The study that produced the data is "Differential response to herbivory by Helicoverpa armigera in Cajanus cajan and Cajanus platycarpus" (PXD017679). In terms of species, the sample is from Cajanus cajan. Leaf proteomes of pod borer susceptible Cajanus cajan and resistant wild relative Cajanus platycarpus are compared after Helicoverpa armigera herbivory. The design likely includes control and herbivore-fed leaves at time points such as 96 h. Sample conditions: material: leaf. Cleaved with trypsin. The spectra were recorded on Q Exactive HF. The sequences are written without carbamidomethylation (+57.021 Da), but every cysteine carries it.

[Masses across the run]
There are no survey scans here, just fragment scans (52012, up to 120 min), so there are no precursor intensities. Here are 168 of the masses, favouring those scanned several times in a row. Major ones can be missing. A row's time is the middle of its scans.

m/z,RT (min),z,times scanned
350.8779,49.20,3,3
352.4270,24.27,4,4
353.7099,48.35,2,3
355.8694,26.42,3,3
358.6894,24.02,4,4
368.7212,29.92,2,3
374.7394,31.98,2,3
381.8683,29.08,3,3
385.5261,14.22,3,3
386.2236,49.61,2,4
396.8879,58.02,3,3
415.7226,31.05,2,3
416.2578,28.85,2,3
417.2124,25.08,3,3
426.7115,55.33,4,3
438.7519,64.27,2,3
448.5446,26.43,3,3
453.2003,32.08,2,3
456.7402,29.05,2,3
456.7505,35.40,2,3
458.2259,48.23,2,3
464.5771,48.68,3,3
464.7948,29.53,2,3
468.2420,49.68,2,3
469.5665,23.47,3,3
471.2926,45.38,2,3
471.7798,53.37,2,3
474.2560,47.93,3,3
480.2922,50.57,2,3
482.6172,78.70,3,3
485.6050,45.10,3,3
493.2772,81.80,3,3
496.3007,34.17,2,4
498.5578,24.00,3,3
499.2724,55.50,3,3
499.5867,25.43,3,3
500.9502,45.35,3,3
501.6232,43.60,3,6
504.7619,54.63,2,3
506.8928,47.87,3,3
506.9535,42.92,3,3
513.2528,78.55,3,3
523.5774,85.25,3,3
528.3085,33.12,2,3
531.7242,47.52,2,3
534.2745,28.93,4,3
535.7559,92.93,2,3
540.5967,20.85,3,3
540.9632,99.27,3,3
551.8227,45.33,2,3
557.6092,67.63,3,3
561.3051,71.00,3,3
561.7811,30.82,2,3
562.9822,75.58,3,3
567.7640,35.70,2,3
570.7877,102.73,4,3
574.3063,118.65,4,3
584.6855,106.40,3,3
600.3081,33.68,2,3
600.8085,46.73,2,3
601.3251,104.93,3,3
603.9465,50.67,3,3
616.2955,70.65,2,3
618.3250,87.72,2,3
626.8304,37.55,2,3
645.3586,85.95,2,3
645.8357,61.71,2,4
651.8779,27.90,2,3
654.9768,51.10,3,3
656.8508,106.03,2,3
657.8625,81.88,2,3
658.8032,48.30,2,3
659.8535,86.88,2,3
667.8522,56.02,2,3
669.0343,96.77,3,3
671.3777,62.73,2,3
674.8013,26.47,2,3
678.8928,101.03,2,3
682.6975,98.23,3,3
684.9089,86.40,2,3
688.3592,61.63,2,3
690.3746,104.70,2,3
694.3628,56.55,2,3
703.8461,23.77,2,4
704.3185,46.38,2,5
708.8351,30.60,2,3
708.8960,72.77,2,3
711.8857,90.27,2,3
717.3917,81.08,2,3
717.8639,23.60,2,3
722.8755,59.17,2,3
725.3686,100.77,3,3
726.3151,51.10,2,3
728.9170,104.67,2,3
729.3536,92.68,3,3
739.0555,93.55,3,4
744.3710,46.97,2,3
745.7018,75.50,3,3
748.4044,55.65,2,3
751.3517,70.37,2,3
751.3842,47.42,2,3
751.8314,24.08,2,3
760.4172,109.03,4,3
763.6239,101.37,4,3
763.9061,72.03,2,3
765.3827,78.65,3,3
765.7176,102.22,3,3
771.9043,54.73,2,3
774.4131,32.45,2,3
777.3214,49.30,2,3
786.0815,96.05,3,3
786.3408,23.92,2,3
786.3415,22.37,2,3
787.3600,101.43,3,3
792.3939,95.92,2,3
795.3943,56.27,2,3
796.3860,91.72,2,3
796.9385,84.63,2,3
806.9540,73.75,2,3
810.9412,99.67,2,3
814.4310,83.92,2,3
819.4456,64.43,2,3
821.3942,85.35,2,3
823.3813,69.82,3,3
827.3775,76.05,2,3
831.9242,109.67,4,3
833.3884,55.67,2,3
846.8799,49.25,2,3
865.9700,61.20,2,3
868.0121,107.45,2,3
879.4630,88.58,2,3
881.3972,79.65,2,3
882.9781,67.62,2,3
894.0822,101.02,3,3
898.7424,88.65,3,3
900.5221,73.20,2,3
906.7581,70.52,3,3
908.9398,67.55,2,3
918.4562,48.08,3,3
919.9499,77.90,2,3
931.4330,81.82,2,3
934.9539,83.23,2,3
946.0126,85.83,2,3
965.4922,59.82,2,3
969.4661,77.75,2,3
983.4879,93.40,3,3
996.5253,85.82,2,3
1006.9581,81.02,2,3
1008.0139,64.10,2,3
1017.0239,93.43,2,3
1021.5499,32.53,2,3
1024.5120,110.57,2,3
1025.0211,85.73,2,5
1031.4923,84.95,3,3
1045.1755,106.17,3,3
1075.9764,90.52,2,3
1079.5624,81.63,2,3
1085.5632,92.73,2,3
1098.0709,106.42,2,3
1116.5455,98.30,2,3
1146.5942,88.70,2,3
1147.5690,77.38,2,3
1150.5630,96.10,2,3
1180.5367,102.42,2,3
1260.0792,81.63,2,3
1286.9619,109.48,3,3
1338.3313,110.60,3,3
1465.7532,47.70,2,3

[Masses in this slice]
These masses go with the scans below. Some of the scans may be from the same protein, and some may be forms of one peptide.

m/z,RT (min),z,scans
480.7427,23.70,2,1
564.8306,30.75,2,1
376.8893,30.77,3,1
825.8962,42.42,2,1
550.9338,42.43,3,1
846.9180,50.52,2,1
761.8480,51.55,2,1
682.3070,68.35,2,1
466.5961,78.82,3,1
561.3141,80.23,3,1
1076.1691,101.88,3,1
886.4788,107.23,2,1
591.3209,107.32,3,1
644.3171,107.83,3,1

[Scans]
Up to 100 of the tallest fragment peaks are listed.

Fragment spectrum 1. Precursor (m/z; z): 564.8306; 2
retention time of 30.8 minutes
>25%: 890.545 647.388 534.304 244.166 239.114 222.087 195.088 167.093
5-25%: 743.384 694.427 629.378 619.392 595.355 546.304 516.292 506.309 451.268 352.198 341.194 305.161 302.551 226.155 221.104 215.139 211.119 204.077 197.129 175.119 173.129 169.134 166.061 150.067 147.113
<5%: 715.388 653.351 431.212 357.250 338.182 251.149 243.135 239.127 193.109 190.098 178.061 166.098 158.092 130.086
Proposed sequence: THPVVTHLPK
Chance of being right: 99%
From: Cleft lip and palate transmembrane protein 1 (KK1_008695, A0A151TQZ7)
Fragment matches: 130.09 = y1-NH3+, 147.11 = y1+, 211.12 = a2+, 221.10 = b2-H2O+, 226.16 = y2-H2O+, 239.11 = b2+, 244.17 = y2+, 338.18 = internal VTH, 352.20 = internal THL, 357.25 = y3+, 451.27 = internal VTHL, 506.31 = a5+, 516.29 = b5-H2O+, 534.30 = b5+, 595.36 = y5+, 647.39 = internal PVVTHL, 694.43 = y6+, 890.55 = y8+

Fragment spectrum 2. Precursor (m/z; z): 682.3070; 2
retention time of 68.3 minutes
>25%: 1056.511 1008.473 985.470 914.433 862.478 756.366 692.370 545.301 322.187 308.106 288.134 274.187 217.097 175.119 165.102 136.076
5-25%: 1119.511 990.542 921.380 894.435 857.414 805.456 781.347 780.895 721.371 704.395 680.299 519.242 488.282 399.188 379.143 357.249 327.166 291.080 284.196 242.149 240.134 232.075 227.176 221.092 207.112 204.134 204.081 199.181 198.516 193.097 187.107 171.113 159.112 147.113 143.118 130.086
Proposed sequence: FCAAGTGYFDVR
Chance of being right: 99%
From: Acireductone dioxygenase (KK1_007682, A0A151U6N6)
Fragment matches: 136.08 = imm(Y), 175.12 = y1+, 274.19 = y2+, 308.11 = b2+, 379.14 = b3+, 756.37 = y6+, 857.41 = y7+, 914.43 = y8+, 985.47 = y9+, 1056.51 = y10+

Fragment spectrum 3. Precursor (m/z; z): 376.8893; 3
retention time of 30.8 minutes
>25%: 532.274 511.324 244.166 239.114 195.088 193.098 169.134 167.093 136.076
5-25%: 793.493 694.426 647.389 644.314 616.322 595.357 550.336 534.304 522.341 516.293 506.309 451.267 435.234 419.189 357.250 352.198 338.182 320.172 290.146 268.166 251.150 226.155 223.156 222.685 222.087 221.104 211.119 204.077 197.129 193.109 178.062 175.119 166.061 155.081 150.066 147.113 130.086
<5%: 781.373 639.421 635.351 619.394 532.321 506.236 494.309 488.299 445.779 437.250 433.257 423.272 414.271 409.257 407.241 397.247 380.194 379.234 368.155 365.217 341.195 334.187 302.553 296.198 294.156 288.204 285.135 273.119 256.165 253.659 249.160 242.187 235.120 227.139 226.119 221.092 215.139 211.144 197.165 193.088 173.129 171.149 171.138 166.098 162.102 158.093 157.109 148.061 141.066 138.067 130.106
Same neutral mass as scan 1, at another charge and at about the same time. The peaks in common include scan 1's b2+, b5+, y1+, y2+, y3+, y5+ and y6+.
Proposed sequence: THPVVTHLPK
Chance of being right: 99%
From: Cleft lip and palate transmembrane protein 1 (KK1_008695, A0A151TQZ7)
Fragment matches: 130.09 = y1-NH3+, 147.11 = y1+, 211.12 = a2+, 221.10 = b2-H2O+, 226.16 = y2-H2O+, 227.14 = y2-NH3+, 239.11 = b2+, 244.17 = y2+, 296.20 = internal PVV, 320.17 = internal VTH-H2O, 334.19 = internal HPV, 338.18 = internal VTH, 352.20 = internal THL, 357.25 = y3+, 397.25 = y7++, 407.24 = a4+, 433.26 = internal HPVV, 435.23 = b4+, 437.25 = internal VVTH, 445.78 = y8++, 451.27 = internal VTHL, 494.31 = y4+, 506.31 = a5+, 516.29 = b5-H2O+, 534.30 = b5+, 595.36 = y5+, 635.35 = b6+, 647.39 = internal PVVTHL, 694.43 = y6+, 793.49 = y7+

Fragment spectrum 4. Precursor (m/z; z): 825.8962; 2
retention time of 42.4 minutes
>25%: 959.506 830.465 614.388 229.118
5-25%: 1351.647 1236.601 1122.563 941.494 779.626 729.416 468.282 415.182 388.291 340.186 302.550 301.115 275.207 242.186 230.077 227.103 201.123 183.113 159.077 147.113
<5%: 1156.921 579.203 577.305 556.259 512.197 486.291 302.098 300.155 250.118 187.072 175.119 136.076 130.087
Proposed sequence: LDADNYETDPELKK
Chance of being right: 99%
From: Acireductone dioxygenase (KK1_007682, A0A151U6N6)
Fragment matches: 130.09 = y1-NH3+, 136.08 = imm(Y), 147.11 = y1+, 159.08 = internal DA-CO, 187.07 = internal DA, 201.12 = a2+, 227.10 = internal PE, 229.12 = b2+, 230.08 = internal DN, 242.19 = internal LK, 275.21 = y2+, 300.16 = b3+, 301.12 = internal ADN, 302.10 = internal DAD, 340.19 = internal PEL, 388.29 = y3+, 415.18 = b4+, 468.28 = internal PELK, 512.20 = b5-NH3+, 614.39 = y5+, 729.42 = y6+, 830.47 = y7+, 941.49 = y8-H2O+, 959.51 = y8+, 1122.56 = y9+, 1236.60 = y10+, 1351.65 = y11+

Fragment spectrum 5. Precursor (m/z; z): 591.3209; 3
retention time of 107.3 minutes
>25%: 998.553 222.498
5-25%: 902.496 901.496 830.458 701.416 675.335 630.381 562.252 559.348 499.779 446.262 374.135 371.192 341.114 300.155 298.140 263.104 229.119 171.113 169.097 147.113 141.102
Proposed sequence: VAVEDFLPAEAAIDAIK
Chance of being right: 98%
From: inorganic diphosphatase (KK1_013102, A0A151TID6)
Fragment matches: 147.11 = y1+, 171.11 = b2+, 298.14 = internal PAE, 300.16 = internal AVE, 371.19 = internal AAID, 446.26 = y4+, 499.78 = y10++, 559.35 = y5+, 630.38 = y6+, 701.42 = y7+, 830.46 = y8+, 901.50 = y9+, 902.50 = y9+ isotope, 998.55 = y10+

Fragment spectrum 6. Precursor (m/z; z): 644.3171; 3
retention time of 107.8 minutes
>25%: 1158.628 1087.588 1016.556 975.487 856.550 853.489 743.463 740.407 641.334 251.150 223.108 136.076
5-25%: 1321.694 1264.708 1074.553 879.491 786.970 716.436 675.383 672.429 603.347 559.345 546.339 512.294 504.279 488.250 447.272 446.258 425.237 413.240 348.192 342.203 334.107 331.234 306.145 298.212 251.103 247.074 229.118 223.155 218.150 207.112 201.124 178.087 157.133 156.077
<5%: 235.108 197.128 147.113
Proposed sequence: YSMDLYAAYIVESLRH
Chance of being right: 99%
From: inorganic diphosphatase (KK1_013102, A0A151TID6)
Fragment matches: 136.08 = imm(Y), 156.08 = y1+, 201.12 = internal SL, 207.11 = internal YA-CO, 223.11 = a2+, 229.12 = internal DL, 235.11 = internal YA, 247.07 = internal MD, 251.10 = b2+, 306.15 = internal YAA, 334.11 = internal SMD, 342.20 = internal IVE, 348.19 = internal LYA, 512.29 = y4+, 641.33 = y5+, 740.41 = y6+, 853.49 = y7+, 1016.56 = y8+, 1087.59 = y9+, 1158.63 = y10+, 1321.69 = y11+

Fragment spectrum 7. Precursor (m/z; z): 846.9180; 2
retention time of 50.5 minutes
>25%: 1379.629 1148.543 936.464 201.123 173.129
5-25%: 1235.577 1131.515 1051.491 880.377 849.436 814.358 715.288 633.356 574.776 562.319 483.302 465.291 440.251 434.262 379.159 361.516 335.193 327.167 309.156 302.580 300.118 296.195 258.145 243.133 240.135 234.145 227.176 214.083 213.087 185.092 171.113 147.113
Proposed sequence: SLLGSSPDSSEAQVTSK
Chance of being right: 99%
From: Cleft lip and palate transmembrane protein 1 (KK1_008695, A0A151TQZ7)
Fragment matches: 147.11 = y1+, 171.11 = internal LG, 173.13 = a2+, 185.09 = internal SP, 201.12 = b2+, 213.09 = internal PD, 227.18 = internal LL, 234.15 = y2+, 240.14 = internal LGS-H2O, 258.15 = internal LGS, 296.20 = b3-H2O+, 300.12 = internal SPD, 335.19 = y3+, 434.26 = y4+, 440.25 = b5-H2O+, 562.32 = y5+, 574.78 = y11++, 633.36 = y6+, 849.44 = y8+, 936.46 = y9+, 1051.49 = y10+, 1131.52 = b12+, 1148.54 = y11+, 1235.58 = y12+, 1379.63 = y14+

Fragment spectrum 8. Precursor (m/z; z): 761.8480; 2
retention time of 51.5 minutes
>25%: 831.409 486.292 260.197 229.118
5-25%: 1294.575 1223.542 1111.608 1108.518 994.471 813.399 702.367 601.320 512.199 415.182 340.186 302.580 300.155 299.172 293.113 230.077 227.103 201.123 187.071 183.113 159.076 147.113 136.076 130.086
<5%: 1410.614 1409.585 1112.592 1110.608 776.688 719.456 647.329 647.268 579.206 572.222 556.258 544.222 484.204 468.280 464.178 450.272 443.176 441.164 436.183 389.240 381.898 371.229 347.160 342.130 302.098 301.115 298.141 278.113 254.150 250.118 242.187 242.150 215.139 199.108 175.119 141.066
Compared with scan 4, this peptide measures about 128.10 Da lighter. The peaks in common include that scan's b2+, b3+, b4+ and y1+. Moved by the same mass: that scan's y3+ to 260.20 (y2+ here), y5+ to 486.29 (y4+ here), y6+ to 601.32 (y5+ here), y7+ to 702.37 (y6+ here), y8+ to 831.41 (y7+ here).
Proposed sequence: LDADNYETDPELK
Chance of being right: 99%
From: Acireductone dioxygenase (KK1_007682, A0A151U6N6)
Fragment matches: 130.09 = y1-NH3+, 136.08 = imm(Y), 147.11 = y1+, 159.08 = internal DA-CO, 187.07 = internal DA, 199.11 = internal PE-CO, 201.12 = a2+, 227.10 = internal PE, 229.12 = b2+, 230.08 = internal DN, 242.19 = y2-H2O+, 250.12 = internal NY-CO, 260.20 = y2+, 278.11 = internal NY, 293.11 = internal YE, 300.16 = b3+, 301.12 = internal ADN, 302.10 = internal DAD, 340.19 = internal PEL, 342.13 = internal DPE, 371.23 = y3-H2O+, 389.24 = y3+, 415.18 = b4+, 443.18 = internal ETDP, 464.18 = internal ADNY, 468.28 = y4-H2O+, 486.29 = y4+, 512.20 = b5-NH3+, 601.32 = y5+, 702.37 = y6+, 813.40 = y7-H2O+, 831.41 = y7+, 994.47 = y8+, 1108.52 = y9+, 1223.54 = y10+, 1294.58 = y11+

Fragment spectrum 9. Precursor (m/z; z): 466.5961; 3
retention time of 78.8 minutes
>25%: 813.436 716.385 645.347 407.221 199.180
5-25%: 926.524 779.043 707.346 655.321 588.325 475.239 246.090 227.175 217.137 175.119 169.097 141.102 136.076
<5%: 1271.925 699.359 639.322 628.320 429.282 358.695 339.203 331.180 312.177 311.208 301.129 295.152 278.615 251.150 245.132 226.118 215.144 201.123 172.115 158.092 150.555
Proposed sequence: GGMIILPAGIYHR
Chance of being right: 99%
From: Acireductone dioxygenase (KK1_007682, A0A151U6N6)
Fragment matches: 136.08 = imm(Y), 141.10 = internal PA-CO, 158.09 = y1-NH3+, 169.10 = internal PA, 175.12 = y1+, 199.18 = internal II-CO, 217.14 = internal MI-CO, 226.12 = internal PAG, 227.18 = internal II, 245.13 = internal MI, 246.09 = b3+, 295.15 = y2-NH3+, 301.13 = internal YH, 312.18 = y2+, 339.20 = internal LPAG, 358.70 = y6++, 407.22 = y7++, 475.24 = y3+, 588.33 = y4+, 628.32 = y5-NH3+, 639.32 = internal PAGIYH, 645.35 = y5+, 699.36 = y6-NH3+, 716.39 = y6+, 813.44 = y7+, 926.52 = y8+

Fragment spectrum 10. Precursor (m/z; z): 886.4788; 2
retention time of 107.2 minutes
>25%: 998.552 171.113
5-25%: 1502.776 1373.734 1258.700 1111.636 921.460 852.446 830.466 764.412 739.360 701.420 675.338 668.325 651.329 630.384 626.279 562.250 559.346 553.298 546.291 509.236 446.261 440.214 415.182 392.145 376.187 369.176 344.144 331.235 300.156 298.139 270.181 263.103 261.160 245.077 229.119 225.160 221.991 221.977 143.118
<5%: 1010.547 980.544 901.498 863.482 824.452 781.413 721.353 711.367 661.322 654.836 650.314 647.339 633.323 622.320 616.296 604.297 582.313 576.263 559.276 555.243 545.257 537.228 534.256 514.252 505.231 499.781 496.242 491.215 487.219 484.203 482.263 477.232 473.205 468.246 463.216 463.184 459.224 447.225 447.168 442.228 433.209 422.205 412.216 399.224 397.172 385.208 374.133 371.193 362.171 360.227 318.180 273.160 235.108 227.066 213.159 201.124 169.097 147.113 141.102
Same neutral mass as scan 5, in a different charge state and at about the same time. The peaks in common include that scan's y4+, y5+, y6+, y7+, y8+, y9+, y10+ and y10++.
Proposed sequence: VAVEDFLPAEAAIDAIK
Chance of being right: 99%
From: inorganic diphosphatase (KK1_013102, A0A151TID6)
Fragment matches: 143.12 = a2+, 147.11 = y1+, 171.11 = b2+, 270.18 = b3+, 298.14 = internal PAE, 300.16 = internal AVE, 331.24 = y3+, 344.14 = internal VED, 369.18 = internal PAEA, 371.19 = internal AAID, 374.13 = internal EDF-H2O, 376.19 = internal DFL, 385.21 = internal EAAI, 392.15 = internal EDF, 399.22 = b4+, 415.18 = internal AVED, 440.21 = internal PAEAA, 446.26 = y4+, 491.22 = internal VEDF, 496.24 = b5-H2O+, 499.78 = y10++, 505.23 = internal EDFL, 514.25 = b5+, 553.30 = internal PAEAAI, 559.35 = y5+, 630.38 = y6+, 633.32 = a6+, 661.32 = b6+, 701.42 = y7+, 830.47 = y8+, 901.50 = y9+, 980.54 = y10-H2O+, 998.55 = y10+, 1111.64 = y11+, 1258.70 = y12+, 1373.73 = y13+, 1502.78 = y14+

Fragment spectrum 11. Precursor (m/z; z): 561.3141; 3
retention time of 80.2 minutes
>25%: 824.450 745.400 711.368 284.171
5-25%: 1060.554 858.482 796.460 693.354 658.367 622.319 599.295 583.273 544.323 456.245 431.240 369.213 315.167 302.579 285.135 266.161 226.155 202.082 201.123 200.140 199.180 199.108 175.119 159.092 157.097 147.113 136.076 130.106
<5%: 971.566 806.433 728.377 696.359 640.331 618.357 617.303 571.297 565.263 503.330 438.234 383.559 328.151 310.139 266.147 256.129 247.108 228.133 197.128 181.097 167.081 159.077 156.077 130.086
Proposed sequence: KPTEPSALISNLFHK
Chance of being right: 99%
From: Cleft lip and palate transmembrane protein 1 (KK1_008695, A0A151TQZ7)
Fragment matches: 130.09 = y1-NH3+, 147.11 = y1+, 159.08 = internal SA, 181.10 = internal PT-H2O, 199.11 = internal PT, 200.14 = internal NL-CO, 201.12 = internal IS, 202.08 = internal SN, 226.16 = b2+, 228.13 = internal NL, 256.13 = internal PSA, 266.16 = y2-H2O+, 284.17 = y2+, 285.14 = internal FH, 310.14 = internal PTE-H2O, 315.17 = internal ISN, 328.15 = internal PTE, 369.21 = internal PSAL, 431.24 = y3+, 438.23 = b4-H2O+, 456.25 = b4+, 544.32 = y4+, 583.27 = internal PTEPSA, 622.32 = b6-H2O+, 640.33 = b6+, 658.37 = y5+, 693.35 = b7-H2O+, 711.37 = b7+, 728.38 = y6-NH3+, 745.40 = y6+, 796.46 = a8+, 806.43 = b8-H2O+, 824.45 = b8+, 858.48 = y7+, 971.57 = y8+

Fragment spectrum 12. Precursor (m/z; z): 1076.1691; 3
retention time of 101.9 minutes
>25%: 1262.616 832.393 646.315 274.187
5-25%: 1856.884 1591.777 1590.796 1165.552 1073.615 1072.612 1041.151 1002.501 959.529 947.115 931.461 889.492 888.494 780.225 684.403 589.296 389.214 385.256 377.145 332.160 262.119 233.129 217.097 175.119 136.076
Proposed sequence: FNDFGSESSLVWHETNIPYAVWGPESTR as its M+1 isotope
Chance of being right: 90%
From: Cleft lip and palate transmembrane protein 1 (KK1_008695, A0A151TQZ7)
Fragment matches: 136.08 = imm(Y), 175.12 = y1+, 262.12 = b2+, 332.16 = internal PYA, 377.15 = b3+, 589.30 = y5+, 646.32 = y6+, 832.39 = y7+, 931.46 = y8+, 1002.50 = y9+, 1165.55 = y10+, 1262.62 = y11+, 1590.80 = y14+, 1856.88 = y16+

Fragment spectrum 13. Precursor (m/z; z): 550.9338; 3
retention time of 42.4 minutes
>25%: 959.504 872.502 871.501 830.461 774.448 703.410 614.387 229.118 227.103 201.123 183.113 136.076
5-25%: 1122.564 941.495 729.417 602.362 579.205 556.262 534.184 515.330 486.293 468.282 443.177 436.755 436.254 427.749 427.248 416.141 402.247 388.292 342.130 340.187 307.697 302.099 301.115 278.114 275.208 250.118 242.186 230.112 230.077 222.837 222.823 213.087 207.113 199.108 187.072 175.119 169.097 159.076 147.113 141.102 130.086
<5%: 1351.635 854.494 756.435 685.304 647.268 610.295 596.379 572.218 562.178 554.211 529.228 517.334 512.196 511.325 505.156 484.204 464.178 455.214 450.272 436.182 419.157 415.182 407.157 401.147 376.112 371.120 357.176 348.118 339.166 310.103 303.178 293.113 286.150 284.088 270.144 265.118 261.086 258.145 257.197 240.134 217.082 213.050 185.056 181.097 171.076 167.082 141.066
The same neutral mass as scan 4, at another charge and at about the same time. The peaks in common include scan 4's y2+, y3+, y5+, y6+, y7+, y8+, y9+ and y11+.
Proposed sequence: LDADNYETDPELKK
Chance of being right: 99%
From: Acireductone dioxygenase (KK1_007682, A0A151U6N6)
Fragment matches: 130.09 = y1-NH3+, 136.08 = imm(Y), 147.11 = y1+, 201.12 = a2+, 229.12 = b2+, 257.20 = y2-H2O+, 275.21 = y2+, 301.12 = internal ADN, 302.10 = internal DAD, 307.70 = y5++, 340.19 = internal PEL, 342.13 = internal DPE, 388.29 = y3+, 407.16 = internal NYE, 415.18 = b4+, 416.14 = internal DADN, 443.18 = internal ETDP, 455.21 = internal DPEL, 464.18 = internal ADNY, 468.28 = internal PELK, 512.20 = b5-NH3+, 517.33 = y4+, 529.23 = b5+, 596.38 = y5-H2O+, 610.30 = y10-NH3++, 614.39 = y5+, 729.42 = y6+, 830.46 = y7+, 941.50 = y8-H2O+, 959.50 = y8+, 1122.56 = y9+, 1351.64 = y11+
Likely also present: VEPATSIVQR (2+, m/z 550.31): 175.12 = y1+, 303.18 = y2+, 402.25 = y3+, 515.33 = y4+, 602.36 = y5+, 703.41 = y6+, 774.45 = y7+, 871.50 = y8+

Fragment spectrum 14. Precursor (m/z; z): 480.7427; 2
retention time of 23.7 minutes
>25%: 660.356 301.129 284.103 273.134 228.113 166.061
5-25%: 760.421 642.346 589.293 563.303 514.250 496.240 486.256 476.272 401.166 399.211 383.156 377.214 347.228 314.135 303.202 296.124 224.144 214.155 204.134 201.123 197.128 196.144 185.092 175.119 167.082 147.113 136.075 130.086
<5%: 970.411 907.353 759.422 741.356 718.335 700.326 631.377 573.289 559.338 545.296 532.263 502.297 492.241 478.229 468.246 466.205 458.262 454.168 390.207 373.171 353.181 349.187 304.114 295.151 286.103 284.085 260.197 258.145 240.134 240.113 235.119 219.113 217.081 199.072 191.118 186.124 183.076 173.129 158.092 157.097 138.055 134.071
Proposed sequence: YHPSESLK
Chance of being right: 99%
From: Cleft lip and palate transmembrane protein 1 (KK1_008695, A0A151TQZ7)
Fragment matches: 130.09 = y1-NH3+, 136.08 = imm(Y), 147.11 = y1+, 157.10 = internal PS-CO, 167.08 = internal PS-H2O, 173.13 = internal SL-CO, 185.09 = internal PS, 199.07 = internal SE-H2O, 201.12 = internal SL, 217.08 = internal SE, 235.12 = internal HP, 260.20 = y2+, 273.13 = a2+, 286.10 = internal SES-H2O, 296.12 = internal PSE-H2O, 301.13 = b2+, 304.11 = internal SES, 314.14 = internal PSE, 347.23 = y3+, 390.21 = y7-H2O++, 399.21 = y7++, 401.17 = internal PSES, 458.26 = y4-H2O+, 476.27 = y4+, 514.25 = internal PSESL, 545.30 = y5-H2O+, 563.30 = y5+, 642.35 = y6-H2O+, 660.36 = y6+

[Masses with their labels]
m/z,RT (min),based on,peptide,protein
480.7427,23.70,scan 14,YHPSESLK,Cleft lip and palate transmembrane protein 1 (A0A151TQZ7)
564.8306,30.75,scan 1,THPVVTHLPK,Cleft lip and palate transmembrane protein 1 (A0A151TQZ7)
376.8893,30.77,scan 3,THPVVTHLPK,Cleft lip and palate transmembrane protein 1 (A0A151TQZ7)
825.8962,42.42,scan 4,LDADNYETDPELKK,Acireductone dioxygenase (A0A151U6N6)
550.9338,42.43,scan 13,LDADNYETDPELKK,Acireductone dioxygenase (A0A151U6N6)
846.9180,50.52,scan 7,SLLGSSPDSSEAQVTSK,Cleft lip and palate transmembrane protein 1 (A0A151TQZ7)
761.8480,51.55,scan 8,LDADNYETDPELK,Acireductone dioxygenase (A0A151U6N6)
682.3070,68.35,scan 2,FCAAGTGYFDVR,Acireductone dioxygenase (A0A151U6N6)
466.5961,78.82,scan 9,GGMIILPAGIYHR,Acireductone dioxygenase (A0A151U6N6)
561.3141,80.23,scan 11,KPTEPSALISNLFHK,Cleft lip and palate transmembrane protein 1 (A0A151TQZ7)
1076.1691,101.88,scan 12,FNDFGSESSLVWHETNIPYAVWGPESTR as its M+1 isotope,Cleft lip and palate transmembrane protein 1 (A0A151TQZ7)
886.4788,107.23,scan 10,VAVEDFLPAEAAIDAIK,inorganic diphosphatase (A0A151TID6)
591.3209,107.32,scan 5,VAVEDFLPAEAAIDAIK,inorganic diphosphatase (A0A151TID6)
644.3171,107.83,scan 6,YSMDLYAAYIVESLRH,inorganic diphosphatase (A0A151TID6)

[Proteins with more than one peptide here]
- Scans 1, 3, 7, 11, 12 and 14: 5 peptides of Cleft lip and palate transmembrane protein 1 (KK1_008695, A0A151TQZ7). These scans cover residues 48-62, 78-105, 111-118, 152-161 and 169-185 of its 589 residues.
- Scans 2, 4, 8, 9 and 13: 4 peptides of Acireductone dioxygenase (KK1_007682, A0A151U6N6). These scans cover residues 35-48, 91-102 and 116-128 of its 183 residues.
- Scans 5, 6 and 10: 2 peptides of inorganic diphosphatase (KK1_013102, A0A151TID6). These scans cover residues 181-213 of its 213 residues.